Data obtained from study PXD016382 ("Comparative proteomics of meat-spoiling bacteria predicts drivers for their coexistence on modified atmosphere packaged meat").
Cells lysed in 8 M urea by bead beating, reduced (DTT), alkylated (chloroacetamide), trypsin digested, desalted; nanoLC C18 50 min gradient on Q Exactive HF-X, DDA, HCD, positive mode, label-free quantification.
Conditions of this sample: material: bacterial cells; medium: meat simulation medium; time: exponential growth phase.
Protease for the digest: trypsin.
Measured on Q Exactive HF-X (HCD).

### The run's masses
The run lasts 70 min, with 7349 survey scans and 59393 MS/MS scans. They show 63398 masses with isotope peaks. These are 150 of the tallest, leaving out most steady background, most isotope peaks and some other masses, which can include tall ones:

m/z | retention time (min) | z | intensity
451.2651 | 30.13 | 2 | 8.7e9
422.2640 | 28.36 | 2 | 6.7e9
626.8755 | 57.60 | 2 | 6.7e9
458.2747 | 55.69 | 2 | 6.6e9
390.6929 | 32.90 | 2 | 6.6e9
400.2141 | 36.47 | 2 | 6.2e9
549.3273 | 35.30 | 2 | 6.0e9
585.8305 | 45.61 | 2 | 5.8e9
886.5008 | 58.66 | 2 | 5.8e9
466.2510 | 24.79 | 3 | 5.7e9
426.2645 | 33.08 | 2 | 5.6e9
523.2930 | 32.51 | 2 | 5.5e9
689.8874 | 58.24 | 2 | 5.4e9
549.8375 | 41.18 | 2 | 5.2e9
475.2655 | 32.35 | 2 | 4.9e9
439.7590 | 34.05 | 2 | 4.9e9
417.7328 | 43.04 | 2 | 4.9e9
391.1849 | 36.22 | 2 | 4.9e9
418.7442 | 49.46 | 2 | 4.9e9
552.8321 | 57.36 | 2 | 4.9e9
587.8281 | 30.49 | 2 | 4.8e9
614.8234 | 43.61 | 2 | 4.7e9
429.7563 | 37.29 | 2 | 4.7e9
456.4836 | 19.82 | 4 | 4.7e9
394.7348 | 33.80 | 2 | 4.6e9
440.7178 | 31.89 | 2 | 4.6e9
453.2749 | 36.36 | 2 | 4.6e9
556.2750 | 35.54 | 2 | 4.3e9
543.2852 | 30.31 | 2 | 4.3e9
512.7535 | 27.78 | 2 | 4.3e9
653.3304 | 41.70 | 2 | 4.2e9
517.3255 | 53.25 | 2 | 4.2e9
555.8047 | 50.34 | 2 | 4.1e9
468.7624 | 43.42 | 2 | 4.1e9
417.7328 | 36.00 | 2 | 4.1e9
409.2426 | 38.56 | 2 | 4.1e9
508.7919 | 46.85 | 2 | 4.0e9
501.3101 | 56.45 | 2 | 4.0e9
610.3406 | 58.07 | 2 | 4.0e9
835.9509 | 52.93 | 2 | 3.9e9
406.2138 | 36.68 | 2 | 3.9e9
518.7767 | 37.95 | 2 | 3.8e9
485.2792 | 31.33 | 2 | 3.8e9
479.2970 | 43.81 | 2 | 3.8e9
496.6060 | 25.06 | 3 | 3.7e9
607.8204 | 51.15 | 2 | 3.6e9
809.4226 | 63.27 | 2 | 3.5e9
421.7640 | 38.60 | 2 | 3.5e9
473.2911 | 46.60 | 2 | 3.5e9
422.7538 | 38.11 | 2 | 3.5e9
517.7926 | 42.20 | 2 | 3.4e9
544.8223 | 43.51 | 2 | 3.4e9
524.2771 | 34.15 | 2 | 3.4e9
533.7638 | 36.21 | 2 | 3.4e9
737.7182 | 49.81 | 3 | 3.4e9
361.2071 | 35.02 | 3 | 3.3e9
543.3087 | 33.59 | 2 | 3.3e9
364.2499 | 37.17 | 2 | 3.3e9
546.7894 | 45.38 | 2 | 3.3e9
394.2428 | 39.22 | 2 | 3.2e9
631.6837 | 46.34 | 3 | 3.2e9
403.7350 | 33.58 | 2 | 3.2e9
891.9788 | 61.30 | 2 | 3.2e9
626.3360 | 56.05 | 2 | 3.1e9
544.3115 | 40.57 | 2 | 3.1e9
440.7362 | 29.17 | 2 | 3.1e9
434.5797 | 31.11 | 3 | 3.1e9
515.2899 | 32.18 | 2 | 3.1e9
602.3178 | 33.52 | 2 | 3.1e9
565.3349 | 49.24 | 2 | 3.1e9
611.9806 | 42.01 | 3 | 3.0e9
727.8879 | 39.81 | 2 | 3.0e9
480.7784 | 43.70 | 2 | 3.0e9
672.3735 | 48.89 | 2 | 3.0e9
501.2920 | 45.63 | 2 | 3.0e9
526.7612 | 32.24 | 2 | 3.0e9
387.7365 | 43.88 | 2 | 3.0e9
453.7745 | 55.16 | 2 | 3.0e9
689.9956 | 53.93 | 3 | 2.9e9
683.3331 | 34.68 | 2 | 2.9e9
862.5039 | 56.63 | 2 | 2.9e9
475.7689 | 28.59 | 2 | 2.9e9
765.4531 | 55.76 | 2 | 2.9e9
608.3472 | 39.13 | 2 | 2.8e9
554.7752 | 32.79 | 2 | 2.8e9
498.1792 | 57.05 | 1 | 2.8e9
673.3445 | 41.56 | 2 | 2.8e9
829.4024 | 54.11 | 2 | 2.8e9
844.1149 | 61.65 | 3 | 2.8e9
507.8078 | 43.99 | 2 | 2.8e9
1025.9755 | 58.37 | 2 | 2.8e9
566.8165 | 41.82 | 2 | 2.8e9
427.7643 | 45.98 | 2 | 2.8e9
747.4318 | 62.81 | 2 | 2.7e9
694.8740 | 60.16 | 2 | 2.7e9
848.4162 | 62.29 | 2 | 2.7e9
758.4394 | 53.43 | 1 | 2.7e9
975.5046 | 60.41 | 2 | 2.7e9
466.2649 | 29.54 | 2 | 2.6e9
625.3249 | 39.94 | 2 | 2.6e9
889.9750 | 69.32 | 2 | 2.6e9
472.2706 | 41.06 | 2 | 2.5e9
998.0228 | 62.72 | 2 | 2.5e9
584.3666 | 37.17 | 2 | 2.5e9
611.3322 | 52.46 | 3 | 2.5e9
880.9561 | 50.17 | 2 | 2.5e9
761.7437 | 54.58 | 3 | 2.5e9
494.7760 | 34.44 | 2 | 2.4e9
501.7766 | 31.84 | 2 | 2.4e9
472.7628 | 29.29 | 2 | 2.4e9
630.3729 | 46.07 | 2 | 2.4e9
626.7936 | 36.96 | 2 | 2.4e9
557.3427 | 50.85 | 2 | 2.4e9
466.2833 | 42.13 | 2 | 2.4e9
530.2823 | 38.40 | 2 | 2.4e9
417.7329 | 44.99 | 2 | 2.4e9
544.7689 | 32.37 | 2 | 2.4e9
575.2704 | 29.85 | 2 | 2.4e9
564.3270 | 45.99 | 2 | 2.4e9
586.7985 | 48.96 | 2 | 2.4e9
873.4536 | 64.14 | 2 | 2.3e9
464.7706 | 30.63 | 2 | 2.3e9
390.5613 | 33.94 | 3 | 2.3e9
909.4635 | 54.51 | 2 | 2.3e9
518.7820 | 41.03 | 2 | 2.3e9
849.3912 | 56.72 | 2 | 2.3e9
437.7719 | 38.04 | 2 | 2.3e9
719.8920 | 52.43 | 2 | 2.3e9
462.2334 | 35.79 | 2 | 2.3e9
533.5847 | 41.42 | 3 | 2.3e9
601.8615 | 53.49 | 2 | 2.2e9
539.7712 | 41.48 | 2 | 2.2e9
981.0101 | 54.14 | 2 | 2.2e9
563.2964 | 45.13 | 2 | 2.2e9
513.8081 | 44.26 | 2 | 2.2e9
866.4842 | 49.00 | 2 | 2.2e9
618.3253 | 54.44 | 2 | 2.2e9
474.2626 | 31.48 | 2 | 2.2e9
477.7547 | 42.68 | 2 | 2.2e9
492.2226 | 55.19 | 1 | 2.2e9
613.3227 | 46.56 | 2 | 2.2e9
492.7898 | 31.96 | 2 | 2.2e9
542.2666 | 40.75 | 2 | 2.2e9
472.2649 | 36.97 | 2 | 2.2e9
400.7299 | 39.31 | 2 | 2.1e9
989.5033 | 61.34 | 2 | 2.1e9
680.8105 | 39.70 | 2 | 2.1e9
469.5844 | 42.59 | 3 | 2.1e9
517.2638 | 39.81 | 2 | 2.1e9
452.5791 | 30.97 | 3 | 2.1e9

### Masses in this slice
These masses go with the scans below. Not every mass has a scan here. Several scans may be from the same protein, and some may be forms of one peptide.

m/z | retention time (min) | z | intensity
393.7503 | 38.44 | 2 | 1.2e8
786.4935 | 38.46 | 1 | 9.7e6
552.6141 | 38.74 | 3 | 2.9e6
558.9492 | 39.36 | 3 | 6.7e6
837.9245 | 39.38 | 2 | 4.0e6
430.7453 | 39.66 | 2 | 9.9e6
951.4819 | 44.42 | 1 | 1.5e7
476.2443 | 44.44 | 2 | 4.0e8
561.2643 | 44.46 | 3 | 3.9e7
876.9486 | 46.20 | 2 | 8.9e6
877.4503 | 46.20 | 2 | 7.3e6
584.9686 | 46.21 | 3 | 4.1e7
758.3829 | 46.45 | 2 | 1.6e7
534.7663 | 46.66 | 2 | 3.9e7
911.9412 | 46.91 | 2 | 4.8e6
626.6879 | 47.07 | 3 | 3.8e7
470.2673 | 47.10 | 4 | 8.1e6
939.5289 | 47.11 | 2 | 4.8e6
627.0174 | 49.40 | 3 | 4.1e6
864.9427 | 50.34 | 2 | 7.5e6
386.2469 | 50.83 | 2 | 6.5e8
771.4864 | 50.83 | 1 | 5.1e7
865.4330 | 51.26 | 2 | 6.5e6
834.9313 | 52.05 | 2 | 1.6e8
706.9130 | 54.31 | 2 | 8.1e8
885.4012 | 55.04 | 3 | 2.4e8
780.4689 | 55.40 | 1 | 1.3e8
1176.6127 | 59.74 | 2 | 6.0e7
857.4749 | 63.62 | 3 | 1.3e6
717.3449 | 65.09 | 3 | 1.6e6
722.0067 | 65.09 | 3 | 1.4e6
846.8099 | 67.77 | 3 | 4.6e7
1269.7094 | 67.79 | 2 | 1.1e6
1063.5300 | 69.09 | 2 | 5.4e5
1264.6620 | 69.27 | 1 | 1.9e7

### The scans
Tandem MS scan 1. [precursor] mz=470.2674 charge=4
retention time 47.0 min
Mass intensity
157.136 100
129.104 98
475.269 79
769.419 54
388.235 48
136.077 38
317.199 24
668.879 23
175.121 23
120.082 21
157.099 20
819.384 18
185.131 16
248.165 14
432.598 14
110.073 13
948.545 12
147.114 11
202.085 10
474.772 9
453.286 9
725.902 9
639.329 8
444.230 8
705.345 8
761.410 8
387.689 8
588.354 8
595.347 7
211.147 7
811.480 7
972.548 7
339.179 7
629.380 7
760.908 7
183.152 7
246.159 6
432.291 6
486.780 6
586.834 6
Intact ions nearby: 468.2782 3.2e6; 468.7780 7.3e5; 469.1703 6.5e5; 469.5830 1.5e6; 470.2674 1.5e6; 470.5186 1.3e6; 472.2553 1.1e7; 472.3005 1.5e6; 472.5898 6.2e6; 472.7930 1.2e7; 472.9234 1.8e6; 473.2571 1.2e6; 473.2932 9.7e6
Explained peaks: 147.114 is y(1) +K, 248.165 is y(2) +T, 432.291 is y(4) +AL, 811.480 is y(7) +HLE, 948.545 is y(8) +H, 474.772 is y(8)^2+, 595.347 is y(10)^2+ +QI, 668.879 is y(11)^2+ +F, 725.902 is y(12)^2+ +N, 769.419 is y(13)^2+ +S, 185.131 is b(2) +AI, 129.104 is y(1)-H2O, 586.834 is y(10)-NH3^2+, 760.908 is y(13)-NH3^2+, 157.136 is a(2), 110.073 is Imm-H, 120.082 is Imm-F, 761.410 is y(13)-NH3^2+ isotope
Candidate peptides:
1) AIGVSNFQIHHLEALTK (confidence 0.99)
Protein: Aldo/keto reductase (C122C_1713, A0A9Q3SY42)
Probably mixed in: GIHSFYNLSAAAR, charge 3, m/z 469.58; its peaks: 175.121 is y(1), 246.159 is y(2), 317.199 is y(3), 388.235 is y(4), 475.269 is y(5), 588.354 is y(6), 705.345 is b(6), 819.384 is b(7)

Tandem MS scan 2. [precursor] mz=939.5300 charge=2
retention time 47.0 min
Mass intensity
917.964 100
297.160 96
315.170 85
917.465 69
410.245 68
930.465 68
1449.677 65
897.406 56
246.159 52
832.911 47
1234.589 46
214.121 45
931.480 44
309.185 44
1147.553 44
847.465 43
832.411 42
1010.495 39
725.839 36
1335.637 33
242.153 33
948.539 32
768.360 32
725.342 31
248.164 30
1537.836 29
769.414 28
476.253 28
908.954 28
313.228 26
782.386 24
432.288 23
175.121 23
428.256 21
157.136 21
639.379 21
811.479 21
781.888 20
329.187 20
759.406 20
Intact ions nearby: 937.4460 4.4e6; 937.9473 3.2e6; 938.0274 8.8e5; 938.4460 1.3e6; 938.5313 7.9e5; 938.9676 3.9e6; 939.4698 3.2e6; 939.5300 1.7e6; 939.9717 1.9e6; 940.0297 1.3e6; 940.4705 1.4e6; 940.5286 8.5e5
Same neutral mass as scan 1, in a different charge state and at about the same time. The peaks in common include that scan's y(2), y(4), y(7), y(8) and y(13)^2+.
Explained peaks: 248.164 is y(2) +TK, 432.288 is y(4) +AL, 811.479 is y(7) +HLE, 948.539 is y(8) +H, 1537.836 is y(13), 769.414 is y(13)^2+, 847.465 is y(15)^2+ +GV, 242.153 is b(3) +AIG, 428.256 is b(5) +VS, 759.406 is b(14)^2+, 410.245 is b(5)-H2O, 157.136 is a(2)
Candidate peptides:
1) AIGVSNFQIHHLEALTK (confidence 0.99)
Protein: Aldo/keto reductase (C122C_1713, A0A9Q3SY42)

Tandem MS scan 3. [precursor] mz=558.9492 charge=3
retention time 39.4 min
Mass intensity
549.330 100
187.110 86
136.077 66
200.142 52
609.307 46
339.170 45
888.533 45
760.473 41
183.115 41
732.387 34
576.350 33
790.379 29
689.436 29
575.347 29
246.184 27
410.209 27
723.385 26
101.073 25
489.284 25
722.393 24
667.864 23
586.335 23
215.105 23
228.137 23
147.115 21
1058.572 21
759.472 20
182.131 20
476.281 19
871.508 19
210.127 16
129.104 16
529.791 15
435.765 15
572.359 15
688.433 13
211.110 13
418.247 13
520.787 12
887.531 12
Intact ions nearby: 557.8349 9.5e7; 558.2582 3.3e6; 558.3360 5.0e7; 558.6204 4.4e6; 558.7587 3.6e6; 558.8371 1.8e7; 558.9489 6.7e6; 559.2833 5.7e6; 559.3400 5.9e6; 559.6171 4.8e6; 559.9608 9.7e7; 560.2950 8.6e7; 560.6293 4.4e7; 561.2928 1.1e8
Explained peaks: 418.247 is y(4), 489.284 is y(5) +A, 790.379 is y(8) +GN[+0.9840]E, 609.307 is b(6), 722.393 is b(7) +I, 136.077 is Imm-Y
Candidate peptides:
1) HIDTAAIYGN[+0.9840]EASVGR (confidence 0.70)
Protein: Aldo/keto reductase (C122C_1713, A0A9Q3SY42), if the peptide is right

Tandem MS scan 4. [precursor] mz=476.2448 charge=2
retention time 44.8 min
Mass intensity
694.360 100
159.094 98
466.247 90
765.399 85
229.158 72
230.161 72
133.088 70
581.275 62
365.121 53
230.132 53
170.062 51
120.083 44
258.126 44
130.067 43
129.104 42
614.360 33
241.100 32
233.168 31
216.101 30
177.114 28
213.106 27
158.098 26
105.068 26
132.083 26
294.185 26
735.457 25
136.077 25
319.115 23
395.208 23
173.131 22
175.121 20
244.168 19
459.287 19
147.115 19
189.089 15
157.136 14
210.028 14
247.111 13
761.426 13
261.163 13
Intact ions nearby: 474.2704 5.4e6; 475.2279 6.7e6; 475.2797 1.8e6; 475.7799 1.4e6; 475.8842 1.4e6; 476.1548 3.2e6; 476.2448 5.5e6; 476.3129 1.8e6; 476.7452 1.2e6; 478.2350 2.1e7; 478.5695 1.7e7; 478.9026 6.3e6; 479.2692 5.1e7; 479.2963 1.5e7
Explained peaks: 175.121 is y(1) +R, 395.208 is y(3) +GY, 466.247 is y(4) +A, 581.275 is y(5) +D, 694.360 is y(6) +L, 765.399 is y(7) +A, 258.126 is b(2) +WA, 230.132 is a(2), 136.077 is Imm-Y, 159.094 is Imm-W
Candidate peptides:
1) WALDAGYR (confidence 0.99)
Protein: Aldo/keto reductase (C122C_1713, A0A9Q3SY42)

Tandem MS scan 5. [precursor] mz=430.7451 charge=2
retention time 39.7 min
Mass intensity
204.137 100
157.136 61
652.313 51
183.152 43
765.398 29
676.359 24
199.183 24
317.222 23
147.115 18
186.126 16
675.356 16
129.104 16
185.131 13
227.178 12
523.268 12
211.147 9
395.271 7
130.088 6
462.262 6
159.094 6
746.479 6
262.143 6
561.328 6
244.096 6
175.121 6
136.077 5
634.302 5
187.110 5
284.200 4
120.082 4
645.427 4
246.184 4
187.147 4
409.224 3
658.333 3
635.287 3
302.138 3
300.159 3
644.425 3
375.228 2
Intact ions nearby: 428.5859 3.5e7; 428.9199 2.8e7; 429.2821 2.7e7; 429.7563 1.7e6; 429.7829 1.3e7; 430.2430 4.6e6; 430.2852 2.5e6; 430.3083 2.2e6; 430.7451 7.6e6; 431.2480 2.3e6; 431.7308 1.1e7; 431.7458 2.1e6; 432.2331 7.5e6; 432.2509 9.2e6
Explained peaks: 147.115 is y(1) +K, 262.143 is y(2) +D, 375.228 is y(3) +L, 462.262 is y(4) +S, 561.328 is y(5) +V, 676.359 is y(6) +D, 185.131 is b(2) +AL, 300.159 is b(3) +D, 129.104 is y(1)-H2O, 130.088 is y(1)-NH3, 157.136 is a(2), 302.138 is internal-DVS
Candidate peptides:
1) ALDVSLDK (confidence 0.99)
Protein: Aldo/keto reductase (C122C_1713, A0A9Q3SY42)

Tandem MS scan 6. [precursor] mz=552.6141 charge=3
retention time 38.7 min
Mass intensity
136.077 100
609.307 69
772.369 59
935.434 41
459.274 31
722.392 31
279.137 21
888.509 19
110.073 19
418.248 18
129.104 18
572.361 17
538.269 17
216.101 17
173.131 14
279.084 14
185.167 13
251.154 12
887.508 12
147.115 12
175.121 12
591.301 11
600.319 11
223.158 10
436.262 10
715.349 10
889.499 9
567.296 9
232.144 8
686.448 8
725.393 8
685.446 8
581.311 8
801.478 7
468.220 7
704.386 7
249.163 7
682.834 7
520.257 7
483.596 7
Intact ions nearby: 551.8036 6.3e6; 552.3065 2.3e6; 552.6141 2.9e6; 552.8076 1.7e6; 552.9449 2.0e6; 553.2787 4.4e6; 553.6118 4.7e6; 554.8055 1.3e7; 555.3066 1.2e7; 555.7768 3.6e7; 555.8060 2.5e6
Explained peaks: 175.121 is y(1) +R, 232.144 is y(2) +G, 418.248 is y(4) +SV, 600.319 is y(6) +E[-18.0106]A, 251.154 is b(2) +HI, 538.269 is b(5) +DTA, 609.307 is b(6) +A, 722.392 is b(7) +I, 520.257 is b(5)-H2O, 591.301 is b(6)-H2O, 704.386 is b(7)-H2O, 223.158 is a(2), 581.311 is a(6), 110.073 is Imm-H, 136.077 is Imm-Y
Candidate peptides:
1) HIDTAAIYGNE[-18.0106]ASVGR (confidence 0.75)
Protein: Aldo/keto reductase (C122C_1713, A0A9Q3SY42), if the peptide is right

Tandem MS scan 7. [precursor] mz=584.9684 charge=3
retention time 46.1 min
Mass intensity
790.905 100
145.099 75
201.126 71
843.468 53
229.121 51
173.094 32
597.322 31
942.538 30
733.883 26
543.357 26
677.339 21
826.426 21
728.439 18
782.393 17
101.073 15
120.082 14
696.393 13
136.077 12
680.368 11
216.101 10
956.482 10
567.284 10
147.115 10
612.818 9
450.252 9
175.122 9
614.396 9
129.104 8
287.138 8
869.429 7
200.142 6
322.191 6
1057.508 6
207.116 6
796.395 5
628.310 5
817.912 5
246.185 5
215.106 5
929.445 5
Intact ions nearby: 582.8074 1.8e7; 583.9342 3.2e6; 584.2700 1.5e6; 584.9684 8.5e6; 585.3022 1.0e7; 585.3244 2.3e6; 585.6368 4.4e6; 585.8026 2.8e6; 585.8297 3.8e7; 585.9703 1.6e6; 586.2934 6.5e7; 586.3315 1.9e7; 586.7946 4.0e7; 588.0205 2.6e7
Explained peaks: 175.122 is y(1) +R, 322.191 is y(2) +F, 450.252 is y(3) +Q, 597.322 is y(4) +F, 696.393 is y(5) +V, 612.818 is y(9)^2+, 677.339 is y(10)^2+ +E, 733.883 is y(11)^2+ +L, 790.905 is y(12)^2+ +N, 826.426 is y(13)^2+ +A, 173.094 is b(2) +TA, 287.138 is b(3) +N, 929.445 is b(8), 1057.508 is b(9) +Q, 817.912 is y(13)-NH3^2+, 782.393 is b(7)-H2O, 145.099 is a(2), 101.073 is Imm-Q, 120.082 is Imm-F
Candidate peptides:
1) TANLERDEQVFQFR (confidence 0.99)
Protein: Uncharacterized protein (C122C_1007, A0A9Q3SZ30)
Probably mixed in: DLVDNAPSIVK, charge 2, m/z 585.83; its peaks: 147.115 is y(1), 229.121 is b(2), 246.185 is y(2), 543.357 is y(5), 614.396 is y(6), 728.439 is y(7), 843.468 is y(8), 942.538 is y(9)

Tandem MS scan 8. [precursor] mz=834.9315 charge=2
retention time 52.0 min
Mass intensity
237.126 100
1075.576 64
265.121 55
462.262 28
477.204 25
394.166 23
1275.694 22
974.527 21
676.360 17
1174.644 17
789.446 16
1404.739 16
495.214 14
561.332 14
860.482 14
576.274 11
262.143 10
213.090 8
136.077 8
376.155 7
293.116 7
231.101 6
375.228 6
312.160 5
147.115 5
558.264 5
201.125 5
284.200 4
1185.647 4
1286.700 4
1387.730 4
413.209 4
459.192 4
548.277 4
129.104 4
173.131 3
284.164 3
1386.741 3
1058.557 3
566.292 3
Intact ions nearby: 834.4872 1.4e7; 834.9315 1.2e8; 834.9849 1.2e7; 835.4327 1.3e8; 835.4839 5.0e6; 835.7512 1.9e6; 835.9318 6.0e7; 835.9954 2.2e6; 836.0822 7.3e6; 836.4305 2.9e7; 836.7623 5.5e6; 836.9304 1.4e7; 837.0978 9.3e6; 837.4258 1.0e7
Relative to scan 5, this peptide measures about 808.37 Da heavier. Recurring here: scan 5's y(1), y(2), y(3), y(4), y(5) and y(6).
Explained peaks: 147.115 is y(1) +K, 262.143 is y(2) +D, 375.228 is y(3) +L, 462.262 is y(4) +S, 561.332 is y(5) +V, 676.360 is y(6) +D, 789.446 is y(7) +L, 860.482 is y(8) +A, 974.527 is y(9) +N, 1075.576 is y(10) +T, 1174.644 is y(11) +V, 1275.694 is y(12) +T, 1404.739 is y(13) +E, 265.121 is b(2) +TY, 394.166 is b(3) +E, 495.214 is b(4) +T, 129.104 is y(1)-H2O, 1058.557 is y(10)-NH3, 376.155 is b(3)-H2O, 477.204 is b(4)-H2O, 576.274 is b(5)-H2O, 237.126 is a(2), 173.131 is internal-TV-CO, 201.125 is internal-TV, 213.090 is internal-ET-H2O, 231.101 is internal-ET, 293.116 is internal-YE, 136.077 is Imm-Y
Candidate peptides:
1) TYETVTNALDVSLDK (confidence 0.99)
Protein: Aldo/keto reductase (C122C_1713, A0A9Q3SY42)

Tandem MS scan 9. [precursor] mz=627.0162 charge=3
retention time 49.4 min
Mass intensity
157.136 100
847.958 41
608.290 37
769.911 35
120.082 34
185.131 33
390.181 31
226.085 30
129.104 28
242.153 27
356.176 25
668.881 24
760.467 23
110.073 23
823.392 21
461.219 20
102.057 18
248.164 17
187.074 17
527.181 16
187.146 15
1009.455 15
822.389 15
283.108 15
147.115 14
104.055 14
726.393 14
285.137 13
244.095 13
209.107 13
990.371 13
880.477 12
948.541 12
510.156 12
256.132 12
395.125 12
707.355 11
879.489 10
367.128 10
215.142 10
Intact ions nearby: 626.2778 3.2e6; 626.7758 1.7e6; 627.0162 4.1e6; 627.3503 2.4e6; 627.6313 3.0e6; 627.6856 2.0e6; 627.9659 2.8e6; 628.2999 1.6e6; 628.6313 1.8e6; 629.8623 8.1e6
Relative to scan 2, the neutral mass is about 0.98 Da heavier. Recurring here: that scan's b(3), y(2) and y(8). Moved by the same mass, divided by the ion's charge: scan 2's y(13)^2+ to 769.911, y(15)^2+ to 847.958.
Explained peaks: 147.115 is y(1) +K, 248.164 is y(2) +T, 948.541 is y(8), 668.881 is y(11)^2+ +FQI, 726.393 is y(12)^2+ +N[+0.9840], 769.911 is y(13)^2+ +S, 847.958 is y(15)^2+ +GV, 185.131 is b(2) +AI, 242.153 is b(3) +G, 129.104 is y(1)-H2O, 157.136 is a(2), 187.146 is internal-LT-CO, 215.142 is internal-LT, 102.057 is Imm-E, 110.073 is Imm-H, 120.082 is Imm-F
Candidate peptides:
1) AIGVSN[+0.9840]FQIHHLEALTK (confidence 0.95)
Protein: Aldo/keto reductase (C122C_1713, A0A9Q3SY42)

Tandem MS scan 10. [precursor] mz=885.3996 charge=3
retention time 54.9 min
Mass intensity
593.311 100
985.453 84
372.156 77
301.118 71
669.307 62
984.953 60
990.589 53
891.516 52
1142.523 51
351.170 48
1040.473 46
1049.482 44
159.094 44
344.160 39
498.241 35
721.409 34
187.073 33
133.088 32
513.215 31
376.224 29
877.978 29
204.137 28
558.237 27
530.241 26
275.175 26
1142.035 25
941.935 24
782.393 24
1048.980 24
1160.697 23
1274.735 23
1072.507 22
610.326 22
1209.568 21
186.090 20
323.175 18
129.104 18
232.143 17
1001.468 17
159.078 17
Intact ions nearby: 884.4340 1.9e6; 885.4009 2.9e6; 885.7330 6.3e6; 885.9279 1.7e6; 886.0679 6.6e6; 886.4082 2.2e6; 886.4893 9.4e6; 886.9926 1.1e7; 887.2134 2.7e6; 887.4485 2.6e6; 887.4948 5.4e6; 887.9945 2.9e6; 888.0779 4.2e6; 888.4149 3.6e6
Explained peaks: 204.137 is y(2) +GK, 275.175 is y(3) +A, 376.224 is y(4) +T, 610.326 is y(6) +AY, 1001.468 is y(9) +FED, 1072.507 is y(10) +A, 1209.568 is y(11) +H, 984.953 is y(18)^2+, 1048.980 is y(19)^2+ +Q, 187.073 is b(2) +GE, 301.118 is b(3) +N, 372.156 is b(4) +A, 558.237 is b(5) +W, 129.104 is y(1)-H2O, 1040.473 is y(19)-NH3^2+, 159.078 is a(2), 344.160 is a(4), 530.241 is a(5), 159.094 is Imm-W, 985.453 is y(18)^2+ isotope, 1049.482 is y(19)^2+ isotope
Candidate peptides:
1) GENAWQSANAETWHAFEDAYTAGK (confidence 0.99)
Protein: Aldo/keto reductase (C122C_1713, A0A9Q3SY42)

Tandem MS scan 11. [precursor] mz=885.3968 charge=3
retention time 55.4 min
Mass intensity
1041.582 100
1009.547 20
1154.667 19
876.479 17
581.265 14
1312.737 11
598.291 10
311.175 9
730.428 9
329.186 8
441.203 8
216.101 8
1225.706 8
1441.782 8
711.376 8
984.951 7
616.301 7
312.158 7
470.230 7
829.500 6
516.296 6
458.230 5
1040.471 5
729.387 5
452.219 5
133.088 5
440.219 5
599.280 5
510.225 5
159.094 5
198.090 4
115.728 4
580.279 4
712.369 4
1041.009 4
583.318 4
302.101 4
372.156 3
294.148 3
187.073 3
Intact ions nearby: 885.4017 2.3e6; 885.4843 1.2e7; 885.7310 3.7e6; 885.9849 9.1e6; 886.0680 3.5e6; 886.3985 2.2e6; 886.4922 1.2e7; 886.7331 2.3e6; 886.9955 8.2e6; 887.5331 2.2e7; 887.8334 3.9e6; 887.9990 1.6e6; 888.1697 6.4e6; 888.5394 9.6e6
The same precursor as scan 10 and at about the same time. Shared peaks include that scan's b(2), b(4) and y(18)^2+.
Explained peaks: 984.951 is y(18)^2+, 187.073 is b(2) +GE, 372.156 is b(4) +NA, 1040.471 is y(19)-NH3^2+, 159.094 is Imm-W
Candidate peptides:
1) GENAWQSANAETWHAFEDAYTAGK (confidence 0.60)
Protein: Aldo/keto reductase (C122C_1713, A0A9Q3SY42), if the peptide is right

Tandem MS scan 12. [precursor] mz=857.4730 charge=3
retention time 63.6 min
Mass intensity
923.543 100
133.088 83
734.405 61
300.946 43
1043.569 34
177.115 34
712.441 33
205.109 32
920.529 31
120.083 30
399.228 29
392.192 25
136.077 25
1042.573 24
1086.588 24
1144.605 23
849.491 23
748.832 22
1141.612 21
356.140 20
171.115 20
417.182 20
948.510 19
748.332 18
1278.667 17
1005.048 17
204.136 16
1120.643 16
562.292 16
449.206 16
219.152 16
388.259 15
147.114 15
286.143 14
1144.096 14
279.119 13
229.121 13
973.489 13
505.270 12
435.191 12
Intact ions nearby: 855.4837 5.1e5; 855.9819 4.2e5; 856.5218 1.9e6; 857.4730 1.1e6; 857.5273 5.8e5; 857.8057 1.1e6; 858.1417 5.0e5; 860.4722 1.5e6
Explained peaks: 147.114 is y(1) +K, 388.259 is y(3) +QI, 712.441 is y(7), 923.543 is y(9) +PN, 1141.612 is y(10) +W[+31.9898], 1278.667 is y(11) +H, 948.510 is y(16)^2+, 1005.048 is y(17)^2+ +L, 1086.588 is y(18)^2+ +Y, 1144.096 is y(19)^2+ +D, 171.115 is b(2) +LG, 399.228 is b(4) +LD, 562.292 is b(5) +Y, 286.143 is internal-GLD, 449.206 is internal-GLDY, 505.270 is internal-LDYL, 136.077 is Imm-Y, 1144.605 is y(19)^2+ isotope
Candidate peptides:
1) LGLDYLDLYLIHW[+31.9898]PNPAGVQIK (confidence 0.90)
Protein: Aldo/keto reductase (C122C_1713, A0A9Q3SY42)

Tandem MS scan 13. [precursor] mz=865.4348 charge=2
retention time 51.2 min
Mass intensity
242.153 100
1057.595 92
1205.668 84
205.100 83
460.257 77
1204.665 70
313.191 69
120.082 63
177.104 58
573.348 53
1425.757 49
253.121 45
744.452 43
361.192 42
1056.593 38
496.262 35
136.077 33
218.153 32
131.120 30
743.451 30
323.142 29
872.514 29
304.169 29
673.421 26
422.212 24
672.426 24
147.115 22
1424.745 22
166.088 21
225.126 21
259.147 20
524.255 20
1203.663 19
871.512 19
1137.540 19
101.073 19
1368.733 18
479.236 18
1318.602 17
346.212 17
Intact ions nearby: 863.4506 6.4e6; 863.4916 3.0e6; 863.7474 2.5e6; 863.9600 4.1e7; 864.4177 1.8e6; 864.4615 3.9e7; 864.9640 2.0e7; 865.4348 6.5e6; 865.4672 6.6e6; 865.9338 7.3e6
Explained peaks: 166.088 is y(1) +F, 253.121 is y(2) +S, 1318.602 is y(12), 242.153 is b(2) +LQ, 313.191 is b(3) +A, 225.126 is b(2)-NH3, 101.073 is Imm-Q, 120.082 is Imm-F
Candidate peptides:
1) LQAVGELHTN[+0.9840]ADQVSF (confidence 0.65)
2) LQAVGELHTNADQ[+0.9840]VSF (confidence 0.10)
These differ only in where the modification sits.
Protein: Aldo/keto reductase (C122C_1713, A0A9Q3SY42), if the peptide is right

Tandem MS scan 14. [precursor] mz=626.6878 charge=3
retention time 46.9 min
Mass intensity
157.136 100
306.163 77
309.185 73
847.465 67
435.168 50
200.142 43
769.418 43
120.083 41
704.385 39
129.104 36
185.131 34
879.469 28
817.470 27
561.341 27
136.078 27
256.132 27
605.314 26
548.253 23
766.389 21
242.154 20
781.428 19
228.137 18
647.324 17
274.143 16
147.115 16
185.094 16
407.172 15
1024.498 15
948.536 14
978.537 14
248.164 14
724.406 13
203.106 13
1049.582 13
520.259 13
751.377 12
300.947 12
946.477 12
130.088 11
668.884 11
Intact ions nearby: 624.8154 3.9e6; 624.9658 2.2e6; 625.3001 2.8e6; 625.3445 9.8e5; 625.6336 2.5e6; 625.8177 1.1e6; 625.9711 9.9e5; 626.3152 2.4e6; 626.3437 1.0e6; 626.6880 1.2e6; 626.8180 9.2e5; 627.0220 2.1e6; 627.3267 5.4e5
Same neutral mass as scan 1, at another charge and at about the same time. Recurring here: that scan's b(2), y(1), y(2), y(8), y(11)^2+ and y(13)^2+.
Explained peaks: 147.115 is y(1) +K, 248.164 is y(2) +T, 948.536 is y(8), 668.884 is y(11)^2+ +FQI, 769.418 is y(13)^2+ +SN, 847.465 is y(15)^2+ +GV, 185.131 is b(2) +AI, 242.154 is b(3) +G, 129.104 is y(1)-H2O, 130.088 is y(1)-NH3, 157.136 is a(2), 120.083 is Imm-F
Candidate peptides:
1) AIGVSNFQIHHLEALTK (confidence 0.90)
Protein: Aldo/keto reductase (C122C_1713, A0A9Q3SY42)
Probably mixed in: TTAVLDANFATK, charge 2, m/z 626.34; its peaks: 203.106 is b(2), 274.143 is b(3), 766.389 is y(7), 879.469 is y(8), 978.537 is y(9), 1049.582 is y(10)

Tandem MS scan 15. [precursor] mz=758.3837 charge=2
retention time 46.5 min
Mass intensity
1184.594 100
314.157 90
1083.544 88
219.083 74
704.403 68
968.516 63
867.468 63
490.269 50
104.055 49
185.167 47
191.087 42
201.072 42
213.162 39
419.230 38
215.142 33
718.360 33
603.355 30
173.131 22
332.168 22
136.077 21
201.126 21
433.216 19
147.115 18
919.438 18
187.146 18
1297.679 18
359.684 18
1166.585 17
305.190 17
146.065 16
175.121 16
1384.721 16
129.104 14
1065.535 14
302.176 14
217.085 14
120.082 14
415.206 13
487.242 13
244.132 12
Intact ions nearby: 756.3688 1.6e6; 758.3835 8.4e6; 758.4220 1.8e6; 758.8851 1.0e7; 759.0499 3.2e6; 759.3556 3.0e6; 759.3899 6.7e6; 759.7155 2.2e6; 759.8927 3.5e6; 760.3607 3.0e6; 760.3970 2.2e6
Explained peaks: 147.115 is y(1) +K, 419.230 is y(4) +NGT, 490.269 is y(5) +A, 603.355 is y(6) +L, 704.403 is y(7) +T, 867.468 is y(8) +Y, 968.516 is y(9) +T, 1083.544 is y(10) +D, 1184.594 is y(11) +T, 1297.679 is y(12) +L, 1384.721 is y(13) +S, 219.083 is b(2) +MS, 332.168 is b(3) +L, 433.216 is b(4) +T, 129.104 is y(1)-H2O, 1065.535 is y(10)-H2O, 1166.585 is y(11)-H2O, 201.072 is b(2)-H2O, 314.157 is b(3)-H2O, 415.206 is b(4)-H2O, 191.087 is a(2), 173.131 is internal-SL-CO, 187.146 is internal-LT-CO, 201.126 is internal-SL, 215.142 is internal-LT, 217.085 is internal-TD, 302.176 is internal-SLT, 104.055 is Imm-M, 136.077 is Imm-Y
Candidate peptides:
1) MSLTDTYTLANGTK (confidence 0.99)
Protein: Aldo/keto reductase (C122C_1713, A0A9Q3SY42)

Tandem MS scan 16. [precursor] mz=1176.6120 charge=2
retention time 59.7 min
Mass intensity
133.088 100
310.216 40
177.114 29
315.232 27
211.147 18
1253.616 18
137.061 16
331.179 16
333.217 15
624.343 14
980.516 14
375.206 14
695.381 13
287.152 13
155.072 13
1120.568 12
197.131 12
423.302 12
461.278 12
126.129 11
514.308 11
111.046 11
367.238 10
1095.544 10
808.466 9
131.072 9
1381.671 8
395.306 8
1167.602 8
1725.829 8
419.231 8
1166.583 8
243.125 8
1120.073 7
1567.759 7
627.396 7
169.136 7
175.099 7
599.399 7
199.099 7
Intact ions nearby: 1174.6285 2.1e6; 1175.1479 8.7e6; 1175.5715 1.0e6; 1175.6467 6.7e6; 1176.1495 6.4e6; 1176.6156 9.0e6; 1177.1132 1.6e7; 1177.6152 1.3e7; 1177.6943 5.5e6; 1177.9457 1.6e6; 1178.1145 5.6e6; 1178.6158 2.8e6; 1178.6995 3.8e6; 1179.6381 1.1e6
Explained peaks: 333.217 is y(3) +SVK, 461.278 is y(4) +Q, 624.343 is y(5) +Y, 695.381 is y(6) +A, 808.466 is y(7) +I, 980.516 is y(9) +GD, 1095.544 is y(10) +D, 1166.583 is y(11) +A, 1253.616 is y(12) +S, 1381.671 is y(13) +Q, 1567.759 is y(14) +W, 1725.829 is y(16) +GT, 1120.073 is y(21)^2+, 211.147 is b(2) +IP, 310.216 is b(3) +V, 423.302 is b(4) +L, 627.396 is b(6) +GF, 395.306 is a(4), 599.399 is a(6), 1167.602 is p-H2O^2+, 367.238 is internal-PVLG, 375.206 is internal-LGFG, 514.308 is internal-PVLGF, 1120.568 is y(21)^2+ isotope
Candidate peptides:
1) IPVLGFGTWQSADGDIAYQSVK (confidence 0.99)
Protein: Aldo/keto reductase (C122C_1713, A0A9Q3SY42)

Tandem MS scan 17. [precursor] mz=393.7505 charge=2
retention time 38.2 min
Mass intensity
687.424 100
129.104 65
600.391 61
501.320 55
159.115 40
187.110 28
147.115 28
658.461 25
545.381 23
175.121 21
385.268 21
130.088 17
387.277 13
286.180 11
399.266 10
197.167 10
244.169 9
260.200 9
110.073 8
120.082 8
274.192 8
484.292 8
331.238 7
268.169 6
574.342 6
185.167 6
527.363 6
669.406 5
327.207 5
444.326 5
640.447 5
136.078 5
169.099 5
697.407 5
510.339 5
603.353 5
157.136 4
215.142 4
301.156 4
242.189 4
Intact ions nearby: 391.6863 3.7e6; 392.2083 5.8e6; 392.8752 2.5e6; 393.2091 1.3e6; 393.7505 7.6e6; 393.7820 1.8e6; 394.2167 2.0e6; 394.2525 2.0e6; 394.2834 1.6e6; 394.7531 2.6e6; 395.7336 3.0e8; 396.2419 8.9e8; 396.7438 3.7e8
Explained peaks: 175.121 is y(1) +R, 274.192 is y(2) +V, 387.277 is y(3) +L, 501.320 is y(4) +N, 600.391 is y(5) +V, 687.424 is y(6) +S, 187.110 is b(2) +VS, 286.180 is b(3) +V, 484.292 is y(4)-NH3, 169.099 is b(2)-H2O, 268.169 is b(3)-H2O, 159.115 is a(2), 301.156 is internal-SVN, 327.207 is internal-VNL
Candidate peptides:
1) VSVNLVR (confidence 0.99)
Protein: Uncharacterized protein (C122C_1007, A0A9Q3SZ30)
Probably mixed in: KLTLALK, charge 2, m/z 393.78; its peaks: 147.115 is y(1), 242.189 is b(2), 260.200 is y(2), 331.238 is y(3), 444.326 is y(4), 527.363 is b(5), 640.447 is b(6), 658.461 is y(6)

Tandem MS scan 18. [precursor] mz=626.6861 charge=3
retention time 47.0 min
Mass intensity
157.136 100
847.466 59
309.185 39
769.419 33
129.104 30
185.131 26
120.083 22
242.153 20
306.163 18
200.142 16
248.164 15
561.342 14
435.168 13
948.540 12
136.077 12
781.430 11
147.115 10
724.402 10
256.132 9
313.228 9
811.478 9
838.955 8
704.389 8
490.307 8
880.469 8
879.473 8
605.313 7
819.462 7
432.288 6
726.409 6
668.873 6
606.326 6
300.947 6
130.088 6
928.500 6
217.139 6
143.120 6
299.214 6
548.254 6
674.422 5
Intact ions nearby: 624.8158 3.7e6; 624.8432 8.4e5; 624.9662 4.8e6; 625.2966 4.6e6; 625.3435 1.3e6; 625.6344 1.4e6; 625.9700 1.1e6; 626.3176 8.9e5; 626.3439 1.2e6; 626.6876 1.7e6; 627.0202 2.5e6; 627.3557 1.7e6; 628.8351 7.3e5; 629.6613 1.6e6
Same neutral mass as scan 1, in a different charge state and at about the same time. Recurring here: scan 1's b(2), y(1), y(2), y(4), y(7), y(8) and y(13)^2+.
Explained peaks: 147.115 is y(1) +K, 248.164 is y(2) +T, 432.288 is y(4) +AL, 674.422 is y(6) +LE, 811.478 is y(7) +H, 948.540 is y(8) +H, 769.419 is y(13)^2+, 847.466 is y(15)^2+ +GV, 185.131 is b(2) +AI, 242.153 is b(3) +G, 129.104 is y(1)-H2O, 130.088 is y(1)-NH3, 838.955 is y(15)-NH3^2+, 157.136 is a(2), 120.083 is Imm-F
Candidate peptides:
1) AIGVSNFQIHHLEALTK (confidence 0.99)
Protein: Aldo/keto reductase (C122C_1713, A0A9Q3SY42)

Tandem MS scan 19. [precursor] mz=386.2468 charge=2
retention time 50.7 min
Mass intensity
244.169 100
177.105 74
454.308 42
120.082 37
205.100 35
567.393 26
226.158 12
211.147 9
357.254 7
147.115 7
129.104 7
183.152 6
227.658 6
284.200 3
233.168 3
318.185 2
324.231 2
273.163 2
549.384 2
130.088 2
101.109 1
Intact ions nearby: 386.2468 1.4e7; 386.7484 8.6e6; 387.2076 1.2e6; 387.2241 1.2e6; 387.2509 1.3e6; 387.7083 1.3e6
Explained peaks: 147.115 is y(1) +K, 244.169 is y(2) +P, 357.254 is y(3) +L, 454.308 is y(4) +P, 227.658 is y(4)^2+, 567.393 is y(5) +L, 284.200 is y(5)^2+, 205.100 is b(2) +GF, 318.185 is b(3) +L, 129.104 is y(1)-H2O, 130.088 is y(1)-NH3, 226.158 is y(2)-H2O, 177.105 is a(2), 183.152 is internal-LP-CO, 211.147 is internal-LP, 324.231 is internal-LPL, 101.109 is Imm-K, 120.082 is Imm-F
Candidate peptides:
1) GFLPLPK (confidence 0.99)
Protein: Aldo/keto reductase (C122C_1713, A0A9Q3SY42)

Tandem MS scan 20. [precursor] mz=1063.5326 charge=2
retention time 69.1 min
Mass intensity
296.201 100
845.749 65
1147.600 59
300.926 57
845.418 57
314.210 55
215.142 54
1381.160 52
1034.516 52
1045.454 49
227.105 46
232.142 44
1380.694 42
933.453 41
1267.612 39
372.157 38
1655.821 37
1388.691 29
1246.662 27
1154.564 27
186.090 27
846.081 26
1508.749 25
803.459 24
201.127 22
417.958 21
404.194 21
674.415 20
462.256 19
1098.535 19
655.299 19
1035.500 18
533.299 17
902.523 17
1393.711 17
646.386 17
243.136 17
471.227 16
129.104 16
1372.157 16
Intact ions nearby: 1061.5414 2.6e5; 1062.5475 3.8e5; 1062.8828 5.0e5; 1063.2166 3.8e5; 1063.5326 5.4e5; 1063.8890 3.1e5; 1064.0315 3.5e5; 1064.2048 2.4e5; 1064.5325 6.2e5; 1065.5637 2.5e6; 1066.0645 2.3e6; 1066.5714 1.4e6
Explained peaks: 462.256 is y(4), 533.299 is y(5) +A, 646.386 is y(6) +I, 933.453 is y(9) +GDD, 1034.516 is y(10) +T, 1147.600 is y(11) +L, 1246.662 is y(12) +V, 1393.711 is y(13) +F, 1508.749 is y(14) +D, 1655.821 is y(15) +F, 186.090 is b(2) +AN, 372.157 is b(4) +AD, 471.227 is b(5) +V, 129.104 is y(1)-H2O, 296.201 is internal-VLT-H2O, 314.210 is internal-VLT
Candidate peptides:
1) ANADVFDFVLTGDDIASLDK (confidence 0.99)
Protein: Aldo/keto reductase (C122C_1713, A0A9Q3SY42)

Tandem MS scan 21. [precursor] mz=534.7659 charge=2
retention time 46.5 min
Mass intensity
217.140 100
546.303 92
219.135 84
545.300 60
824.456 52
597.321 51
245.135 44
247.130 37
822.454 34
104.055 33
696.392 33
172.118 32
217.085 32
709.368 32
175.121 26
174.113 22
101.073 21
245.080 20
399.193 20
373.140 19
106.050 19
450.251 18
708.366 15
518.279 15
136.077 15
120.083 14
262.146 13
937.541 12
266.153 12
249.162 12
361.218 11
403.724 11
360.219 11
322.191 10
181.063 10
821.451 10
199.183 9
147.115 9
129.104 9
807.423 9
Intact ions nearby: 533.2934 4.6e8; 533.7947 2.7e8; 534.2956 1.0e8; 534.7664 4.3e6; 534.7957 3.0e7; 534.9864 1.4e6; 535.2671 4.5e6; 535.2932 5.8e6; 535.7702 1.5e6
Against scan 7, this peptide measures about 684.37 Da lighter. Recurring here: that scan's y(1), y(2), y(3), y(4) and y(5). Shifted by that mass: scan 7's b(8) to 245.080 (b(2) here), b(9) to 373.140 (b(3) here).
Explained peaks: 175.121 is y(1) +R, 322.191 is y(2) +F, 450.251 is y(3) +Q, 597.321 is y(4) +F, 696.392 is y(5) +V, 824.456 is y(6) +Q, 245.080 is b(2) +DE, 373.140 is b(3) +Q, 807.423 is y(6)-NH3, 217.085 is a(2), 101.073 is Imm-Q, 120.083 is Imm-F
Candidate peptides:
1) DEQVFQFR (confidence 0.99)
Protein: Uncharacterized protein (C122C_1007, A0A9Q3SZ30)

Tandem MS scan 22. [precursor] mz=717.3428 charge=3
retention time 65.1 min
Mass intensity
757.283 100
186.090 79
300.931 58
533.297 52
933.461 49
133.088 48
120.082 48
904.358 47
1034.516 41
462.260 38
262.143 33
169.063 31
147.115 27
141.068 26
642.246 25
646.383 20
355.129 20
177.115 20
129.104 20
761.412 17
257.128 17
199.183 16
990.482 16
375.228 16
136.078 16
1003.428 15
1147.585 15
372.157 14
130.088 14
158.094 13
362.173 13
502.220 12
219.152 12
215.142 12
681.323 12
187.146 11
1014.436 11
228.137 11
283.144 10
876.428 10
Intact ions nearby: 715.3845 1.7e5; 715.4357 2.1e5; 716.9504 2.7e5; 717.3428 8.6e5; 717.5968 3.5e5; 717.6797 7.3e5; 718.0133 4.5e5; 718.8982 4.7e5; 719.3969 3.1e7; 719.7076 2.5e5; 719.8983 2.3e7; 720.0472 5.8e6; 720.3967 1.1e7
Against scan 20, the neutral mass is about 23.96 Da heavier. Shared peaks include that scan's b(2), y(4), y(5), y(6), y(9), y(10) and y(11).
Explained peaks: 147.115 is y(1) +K, 262.143 is y(2) +D, 375.228 is y(3) +L, 462.260 is y(4) +S, 533.297 is y(5) +A, 646.383 is y(6) +I, 761.412 is y(7) +D, 876.428 is y(8) +D, 933.461 is y(9) +G, 1034.516 is y(10) +T, 1147.585 is y(11) +L, 186.090 is b(2) +AN, 257.128 is b(3) +A, 642.246 is b(6) +D[+23.9581]VF, 757.283 is b(7) +D, 904.358 is b(8) +F, 1003.428 is b(9) +V, 129.104 is y(1)-H2O, 130.088 is y(1)-NH3, 169.063 is b(2)-NH3, 158.094 is a(2), 187.146 is internal-LT-CO, 215.142 is internal-LT, 362.173 is internal-VFD, 120.082 is Imm-F
Candidate peptides:
1) ANADVFDFVLTGDDIASLDK with an aluminium ion in place of three protons (+23.958 Da); the site is not settled (confidence 0.90)
Protein: Aldo/keto reductase (C122C_1713, A0A9Q3SY42)

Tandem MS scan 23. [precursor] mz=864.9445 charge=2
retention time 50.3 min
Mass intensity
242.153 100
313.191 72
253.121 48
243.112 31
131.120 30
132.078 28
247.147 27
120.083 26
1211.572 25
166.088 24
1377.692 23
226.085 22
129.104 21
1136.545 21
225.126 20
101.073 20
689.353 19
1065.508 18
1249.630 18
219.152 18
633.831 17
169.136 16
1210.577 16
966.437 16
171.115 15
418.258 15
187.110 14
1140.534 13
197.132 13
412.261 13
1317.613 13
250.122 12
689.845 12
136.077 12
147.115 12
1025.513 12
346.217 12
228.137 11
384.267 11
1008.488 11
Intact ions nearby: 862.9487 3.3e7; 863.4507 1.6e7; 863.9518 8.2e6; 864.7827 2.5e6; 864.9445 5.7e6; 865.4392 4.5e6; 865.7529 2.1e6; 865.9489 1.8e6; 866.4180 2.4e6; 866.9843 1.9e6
Explained peaks: 166.088 is y(1) +F, 253.121 is y(2) +S, 1317.613 is y(12), 242.153 is b(2) +LQ, 313.191 is b(3) +A, 412.261 is b(4) +V, 1249.630 is b(12), 1377.692 is b(13) +Q, 689.353 is b(13)^2+, 225.126 is b(2)-NH3, 384.267 is a(4), 171.115 is internal-AV, 187.110 is internal-VS, 228.137 is internal-QV, 101.073 is Imm-Q, 120.083 is Imm-F
Candidate peptides:
1) LQAVGELHTNADQVSF (confidence 0.90)
Protein: Aldo/keto reductase (C122C_1713, A0A9Q3SY42)

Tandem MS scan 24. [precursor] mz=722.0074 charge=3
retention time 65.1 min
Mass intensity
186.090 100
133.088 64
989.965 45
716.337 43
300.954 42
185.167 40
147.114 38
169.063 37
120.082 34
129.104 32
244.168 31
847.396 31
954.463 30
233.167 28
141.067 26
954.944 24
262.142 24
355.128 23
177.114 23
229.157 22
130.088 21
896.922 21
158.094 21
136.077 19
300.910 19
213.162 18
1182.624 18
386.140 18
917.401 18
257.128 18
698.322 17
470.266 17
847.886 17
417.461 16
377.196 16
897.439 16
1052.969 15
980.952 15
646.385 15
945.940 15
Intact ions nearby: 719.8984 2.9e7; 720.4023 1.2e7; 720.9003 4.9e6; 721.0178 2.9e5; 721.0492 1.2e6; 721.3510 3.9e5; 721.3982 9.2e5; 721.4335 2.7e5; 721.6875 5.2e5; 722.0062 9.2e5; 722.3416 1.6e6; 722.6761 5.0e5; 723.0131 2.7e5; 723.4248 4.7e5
Explained peaks: 147.114 is y(1) +K, 262.142 is y(2) +D, 646.385 is y(6), 847.396 is y(15)^2+, 896.922 is y(16)^2+ +V, 989.965 is y(18)^2+ +AD, 698.322 is y(19)^3+ +N, 186.090 is b(2) +AN, 257.128 is b(3) +A, 129.104 is y(1)-H2O, 130.088 is y(1)-NH3, 980.952 is y(18)-H2O^2+, 169.063 is b(2)-NH3, 355.128 is b(4)-NH3, 158.094 is a(2), 716.337 is p-NH3^3+, 185.167 is internal-VL-CO, 213.162 is internal-VL, 120.082 is Imm-F
Candidate peptides:
1) ANADVFDFVLTGDDIASLDK and a calcium ion in place of two protons (+37.947 Da), position not fixed by the fragments (confidence 0.40)
Protein: Aldo/keto reductase (C122C_1713, A0A9Q3SY42), if the peptide is right

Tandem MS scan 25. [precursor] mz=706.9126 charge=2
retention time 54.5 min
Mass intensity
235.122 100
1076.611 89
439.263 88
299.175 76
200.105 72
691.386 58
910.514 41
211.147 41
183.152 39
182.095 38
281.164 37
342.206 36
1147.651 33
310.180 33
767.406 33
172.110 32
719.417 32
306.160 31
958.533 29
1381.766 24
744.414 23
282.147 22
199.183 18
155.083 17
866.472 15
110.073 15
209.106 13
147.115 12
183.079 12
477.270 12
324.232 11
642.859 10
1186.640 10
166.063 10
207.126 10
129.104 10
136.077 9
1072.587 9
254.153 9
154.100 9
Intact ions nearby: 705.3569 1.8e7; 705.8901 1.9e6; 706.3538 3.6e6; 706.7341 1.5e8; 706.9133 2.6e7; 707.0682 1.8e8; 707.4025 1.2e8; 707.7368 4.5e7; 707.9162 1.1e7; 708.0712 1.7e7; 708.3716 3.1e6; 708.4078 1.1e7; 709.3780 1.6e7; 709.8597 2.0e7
Explained peaks: 147.115 is y(1) +K, 958.533 is y(9), 1186.640 is y(11) +DL, 342.206 is b(3) +LID, 199.183 is a(2)
Candidate peptides:
1) LIDLPQVSSLAEK (confidence 0.90)
Protein: Aldo/keto reductase (C122C_1713, A0A9Q3SY42)

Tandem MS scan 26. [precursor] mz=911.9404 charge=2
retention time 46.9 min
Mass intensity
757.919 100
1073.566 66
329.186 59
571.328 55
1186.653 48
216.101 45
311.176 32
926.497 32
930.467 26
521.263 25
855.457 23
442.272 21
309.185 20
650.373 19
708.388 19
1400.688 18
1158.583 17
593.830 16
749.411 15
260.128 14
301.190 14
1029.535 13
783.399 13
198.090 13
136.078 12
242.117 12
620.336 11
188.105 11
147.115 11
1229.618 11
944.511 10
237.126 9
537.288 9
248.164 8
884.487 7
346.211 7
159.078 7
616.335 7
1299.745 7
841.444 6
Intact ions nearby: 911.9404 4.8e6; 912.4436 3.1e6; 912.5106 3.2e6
Explained peaks: 147.115 is y(1) +K, 248.164 is y(2) +T, 521.263 is y(5) +SAD, 620.336 is y(6) +V, 783.399 is y(7) +Y, 930.467 is y(8) +F, 1029.535 is y(9) +V, 1158.583 is y(10) +E, 1229.618 is y(11) +A, 1400.688 is y(13) +GN, 159.078 is b(2) +SA, 260.128 is b(3) +T, 242.117 is b(3)-H2O, 136.078 is Imm-Y
Candidate peptides:
1) SATYGNAEVFYVSADTK (confidence 0.99)
Protein: Uncharacterized protein (C122C_1007, A0A9Q3SZ30)

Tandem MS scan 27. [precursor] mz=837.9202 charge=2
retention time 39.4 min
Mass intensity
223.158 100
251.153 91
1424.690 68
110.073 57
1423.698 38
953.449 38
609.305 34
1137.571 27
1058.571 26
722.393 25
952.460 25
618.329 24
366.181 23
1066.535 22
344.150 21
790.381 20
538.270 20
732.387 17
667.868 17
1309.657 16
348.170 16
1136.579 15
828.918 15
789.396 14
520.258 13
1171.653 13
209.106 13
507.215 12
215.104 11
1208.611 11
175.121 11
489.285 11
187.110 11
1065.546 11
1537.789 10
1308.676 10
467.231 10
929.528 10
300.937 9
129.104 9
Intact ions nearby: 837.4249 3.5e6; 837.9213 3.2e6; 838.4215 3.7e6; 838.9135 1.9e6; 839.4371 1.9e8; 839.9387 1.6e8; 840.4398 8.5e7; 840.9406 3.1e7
Explained peaks: 175.121 is y(1) +R, 489.285 is y(5), 618.329 is y(6) +E, 790.381 is y(8) +GN[+0.9840], 953.449 is y(9) +Y, 1066.535 is y(10) +I, 1137.571 is y(11) +A, 1208.611 is y(12) +A, 1309.657 is y(13) +T, 1424.690 is y(14) +D, 251.153 is b(2) +HI, 366.181 is b(3) +D, 467.231 is b(4) +T, 538.270 is b(5) +A, 609.305 is b(6) +A, 722.393 is b(7) +I, 348.170 is b(3)-H2O, 520.258 is b(5)-H2O, 223.158 is a(2), 828.918 is p-H2O^2+, 187.110 is internal-SV, 110.073 is Imm-H
Candidate peptides:
1) HIDTAAIYGN[+0.9840]EASVGR (confidence 0.95)
Protein: Aldo/keto reductase (C122C_1713, A0A9Q3SY42)

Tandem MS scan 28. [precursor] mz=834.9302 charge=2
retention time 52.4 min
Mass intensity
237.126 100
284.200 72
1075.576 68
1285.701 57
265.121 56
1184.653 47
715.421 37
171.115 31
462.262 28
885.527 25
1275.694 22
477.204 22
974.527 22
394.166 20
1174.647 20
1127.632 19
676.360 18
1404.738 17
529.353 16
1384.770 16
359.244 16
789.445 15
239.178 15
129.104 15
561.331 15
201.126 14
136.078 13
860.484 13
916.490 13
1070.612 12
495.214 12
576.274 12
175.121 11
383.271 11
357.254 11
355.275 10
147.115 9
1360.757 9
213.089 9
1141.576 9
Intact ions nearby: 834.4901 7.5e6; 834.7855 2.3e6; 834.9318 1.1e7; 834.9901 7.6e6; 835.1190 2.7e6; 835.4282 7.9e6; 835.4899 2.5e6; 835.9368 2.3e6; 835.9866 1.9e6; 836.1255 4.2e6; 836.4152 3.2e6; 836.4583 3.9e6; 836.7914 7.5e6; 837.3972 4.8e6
The same precursor as scan 8 and at about the same time. Recurring here: that scan's y(6), y(7), y(8), y(9), y(10), y(11), y(12) and y(13).
Explained peaks: 147.115 is y(1) +K, 462.262 is y(4) +SLD, 561.331 is y(5) +V, 676.360 is y(6) +D, 789.445 is y(7) +L, 860.484 is y(8) +A, 974.527 is y(9) +N, 1075.576 is y(10) +T, 1174.647 is y(11) +V, 1275.694 is y(12) +T, 1404.738 is y(13) +E, 265.121 is b(2) +TY, 394.166 is b(3) +E, 495.214 is b(4) +T, 129.104 is y(1)-H2O, 477.204 is b(4)-H2O, 576.274 is b(5)-H2O, 237.126 is a(2), 201.126 is internal-TV, 136.078 is Imm-Y
Candidate peptides:
1) TYETVTNALDVSLDK (confidence 0.99)
Protein: Aldo/keto reductase (C122C_1713, A0A9Q3SY42)
Probably mixed in: VAIVTGGGQGIGEGIALR, charge 2, m/z 834.49; its peaks: 171.115 is b(2), 175.121 is y(1), 284.200 is b(3), 359.244 is y(3), 383.271 is b(4), 529.353 is y(5), 715.421 is y(7), 885.527 is y(9), 1070.612 is y(11), 1127.632 is y(12), 1184.653 is y(13), 1285.701 is y(14), 1384.770 is y(15)

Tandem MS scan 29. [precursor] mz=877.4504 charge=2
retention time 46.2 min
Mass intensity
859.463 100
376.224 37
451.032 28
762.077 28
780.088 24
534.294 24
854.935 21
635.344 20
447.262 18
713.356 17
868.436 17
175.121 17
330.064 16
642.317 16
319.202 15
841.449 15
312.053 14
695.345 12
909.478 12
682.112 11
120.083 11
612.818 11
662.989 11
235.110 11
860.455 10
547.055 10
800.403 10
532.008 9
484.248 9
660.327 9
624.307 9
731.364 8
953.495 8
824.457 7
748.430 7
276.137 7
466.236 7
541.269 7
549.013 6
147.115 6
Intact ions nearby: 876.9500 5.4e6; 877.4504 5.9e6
Explained peaks: 175.121 is y(1) +R, 824.457 is y(6), 953.495 is y(7) +E, 612.818 is y(9)^2+ +RD, 800.403 is b(7), 868.436 is p-NH3^2+, 120.083 is Imm-F
Candidate peptides:
1) TANLERDEQVFQFR picked at isotope +1 (confidence 0.80)
Protein: Uncharacterized protein (C122C_1007, A0A9Q3SZ30), if the peptide is right

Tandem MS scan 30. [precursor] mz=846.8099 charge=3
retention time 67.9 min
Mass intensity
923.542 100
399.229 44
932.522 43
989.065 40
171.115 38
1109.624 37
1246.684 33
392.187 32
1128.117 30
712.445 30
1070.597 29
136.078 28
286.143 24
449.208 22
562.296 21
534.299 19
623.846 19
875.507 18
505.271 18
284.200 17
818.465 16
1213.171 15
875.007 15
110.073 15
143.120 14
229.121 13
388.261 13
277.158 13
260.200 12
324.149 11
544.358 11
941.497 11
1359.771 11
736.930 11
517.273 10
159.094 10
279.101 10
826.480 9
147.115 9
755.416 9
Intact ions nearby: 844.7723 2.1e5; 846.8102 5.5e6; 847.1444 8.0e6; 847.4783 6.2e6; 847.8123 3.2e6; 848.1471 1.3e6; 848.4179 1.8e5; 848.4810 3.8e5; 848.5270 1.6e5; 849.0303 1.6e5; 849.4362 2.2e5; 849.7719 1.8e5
Compared with scan 12, the neutral mass is about 31.99 Da lighter. The peaks in common include that scan's b(2), b(4), b(5), y(1), y(3), y(7) and y(9). Shifted by that mass, divided by the ion's charge: scan 12's y(10) to 1109.624, y(11) to 1246.684, y(16)^2+ to 932.522, y(17)^2+ to 989.065, y(18)^2+ to 1070.597.
Explained peaks: 147.115 is y(1) +K, 260.200 is y(2) +I, 388.261 is y(3) +Q, 544.358 is y(5) +GV, 712.445 is y(7) +PA, 923.542 is y(9) +PN, 1109.624 is y(10) +W, 1246.684 is y(11) +H, 623.846 is y(11)^2+, 1359.771 is y(12) +I, 736.930 is y(13)^2+ +L, 818.465 is y(14)^2+ +Y, 875.007 is y(15)^2+ +L, 932.522 is y(16)^2+ +D, 989.065 is y(17)^2+ +L, 1070.597 is y(18)^2+ +Y, 1128.117 is y(19)^2+ +D, 1213.171 is y(21)^2+ +GL, 171.115 is b(2) +LG, 284.200 is b(3) +L, 399.229 is b(4) +D, 562.296 is b(5) +Y, 143.120 is a(2), 534.299 is a(5), 229.121 is internal-LD, 277.158 is internal-YL, 279.101 is internal-DY, 286.143 is internal-GLD, 324.149 is internal-HW, 392.187 is internal-LDY, 449.208 is internal-GLDY, 505.271 is internal-LDYL, 110.073 is Imm-H, 136.078 is Imm-Y, 159.094 is Imm-W, 875.507 is y(15)^2+ isotope
Candidate peptides:
1) LGLDYLDLYLIHWPNPAGVQIK (confidence 0.99)
Protein: Aldo/keto reductase (C122C_1713, A0A9Q3SY42)

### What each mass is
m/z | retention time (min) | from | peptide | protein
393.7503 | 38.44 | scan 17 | VSVNLVR | Uncharacterized protein (A0A9Q3SZ30)
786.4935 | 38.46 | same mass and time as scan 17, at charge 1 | VSVNLVR | Uncharacterized protein (A0A9Q3SZ30)
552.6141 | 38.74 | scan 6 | HIDTAAIYGNE[-18.0106]ASVGR (uncertain) | Aldo/keto reductase (A0A9Q3SY42), if the peptide is right
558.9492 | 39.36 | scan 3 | HIDTAAIYGN[+0.9840]EASVGR (uncertain) | Aldo/keto reductase (A0A9Q3SY42), if the peptide is right
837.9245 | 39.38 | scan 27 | HIDTAAIYGN[+0.9840]EASVGR | Aldo/keto reductase (A0A9Q3SY42)
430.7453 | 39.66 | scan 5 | ALDVSLDK | Aldo/keto reductase (A0A9Q3SY42)
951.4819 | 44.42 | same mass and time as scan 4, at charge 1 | WALDAGYR | Aldo/keto reductase (A0A9Q3SY42)
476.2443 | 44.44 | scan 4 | WALDAGYR | Aldo/keto reductase (A0A9Q3SY42)
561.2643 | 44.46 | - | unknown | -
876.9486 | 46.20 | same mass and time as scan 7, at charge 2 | TANLERDEQVFQFR | Uncharacterized protein (A0A9Q3SZ30)
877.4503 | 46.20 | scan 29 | TANLERDEQVFQFR picked at isotope +1 (uncertain) | Uncharacterized protein (A0A9Q3SZ30), if the peptide is right
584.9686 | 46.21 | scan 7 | TANLERDEQVFQFR | Uncharacterized protein (A0A9Q3SZ30)
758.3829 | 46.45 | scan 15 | MSLTDTYTLANGTK | Aldo/keto reductase (A0A9Q3SY42)
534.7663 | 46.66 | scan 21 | DEQVFQFR | Uncharacterized protein (A0A9Q3SZ30)
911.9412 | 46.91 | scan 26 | SATYGNAEVFYVSADTK | Uncharacterized protein (A0A9Q3SZ30)
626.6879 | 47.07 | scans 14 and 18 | AIGVSNFQIHHLEALTK | Aldo/keto reductase (A0A9Q3SY42)
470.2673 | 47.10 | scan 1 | AIGVSNFQIHHLEALTK | Aldo/keto reductase (A0A9Q3SY42)
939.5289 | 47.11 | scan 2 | AIGVSNFQIHHLEALTK | Aldo/keto reductase (A0A9Q3SY42)
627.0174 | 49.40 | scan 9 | AIGVSN[+0.9840]FQIHHLEALTK | Aldo/keto reductase (A0A9Q3SY42)
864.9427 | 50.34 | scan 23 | LQAVGELHTNADQVSF | Aldo/keto reductase (A0A9Q3SY42)
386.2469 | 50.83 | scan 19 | GFLPLPK | Aldo/keto reductase (A0A9Q3SY42)
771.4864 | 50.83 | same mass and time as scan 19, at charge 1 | GFLPLPK | Aldo/keto reductase (A0A9Q3SY42)
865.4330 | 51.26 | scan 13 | LQAVGELHTN[+0.9840]ADQVSF (uncertain) | Aldo/keto reductase (A0A9Q3SY42), if the peptide is right
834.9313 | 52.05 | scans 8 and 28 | TYETVTNALDVSLDK | Aldo/keto reductase (A0A9Q3SY42)
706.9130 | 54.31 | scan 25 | LIDLPQVSSLAEK | Aldo/keto reductase (A0A9Q3SY42)
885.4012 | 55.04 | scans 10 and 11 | GENAWQSANAETWHAFEDAYTAGK | Aldo/keto reductase (A0A9Q3SY42)
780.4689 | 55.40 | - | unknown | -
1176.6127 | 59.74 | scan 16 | IPVLGFGTWQSADGDIAYQSVK | Aldo/keto reductase (A0A9Q3SY42)
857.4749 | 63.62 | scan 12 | LGLDYLDLYLIHW[+31.9898]PNPAGVQIK | Aldo/keto reductase (A0A9Q3SY42)
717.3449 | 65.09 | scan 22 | ANADVFDFVLTGDDIASLDK + an aluminium ion in place of three protons (+23.958 Da) (site open) | Aldo/keto reductase (A0A9Q3SY42)
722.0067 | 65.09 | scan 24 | ANADVFDFVLTGDDIASLDK + a calcium ion in place of two protons (+37.947 Da) (site open) (only a guess) | Aldo/keto reductase (A0A9Q3SY42), if the peptide is right
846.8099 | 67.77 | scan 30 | LGLDYLDLYLIHWPNPAGVQIK | Aldo/keto reductase (A0A9Q3SY42)
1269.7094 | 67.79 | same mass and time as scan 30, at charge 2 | LGLDYLDLYLIHWPNPAGVQIK | Aldo/keto reductase (A0A9Q3SY42)
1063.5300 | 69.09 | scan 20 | ANADVFDFVLTGDDIASLDK | Aldo/keto reductase (A0A9Q3SY42)
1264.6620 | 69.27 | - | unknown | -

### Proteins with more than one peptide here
- Scans 1, 2, 4, 5, 8, 9, 10, 12, 14, 15, 16, 18, 19, 20, 22, 23, 25, 27, 28 and 30: 13 peptides of Aldo/keto reductase (C122C_1713, A0A9Q3SY42). These scans cover residues 1-60, 84-144, 147-163, 207-219, 236-242 and 251-286 of its 286 residues. Scans 3, 6, 11, 13 and 24 may belong here too.
- Scans 7, 17, 21 and 26: 4 peptides of Uncharacterized protein (C122C_1007, A0A9Q3SZ30). These scans cover residues 36-42, 44-60 and 88-101 of its 116 residues. Scan 29 may belong here too.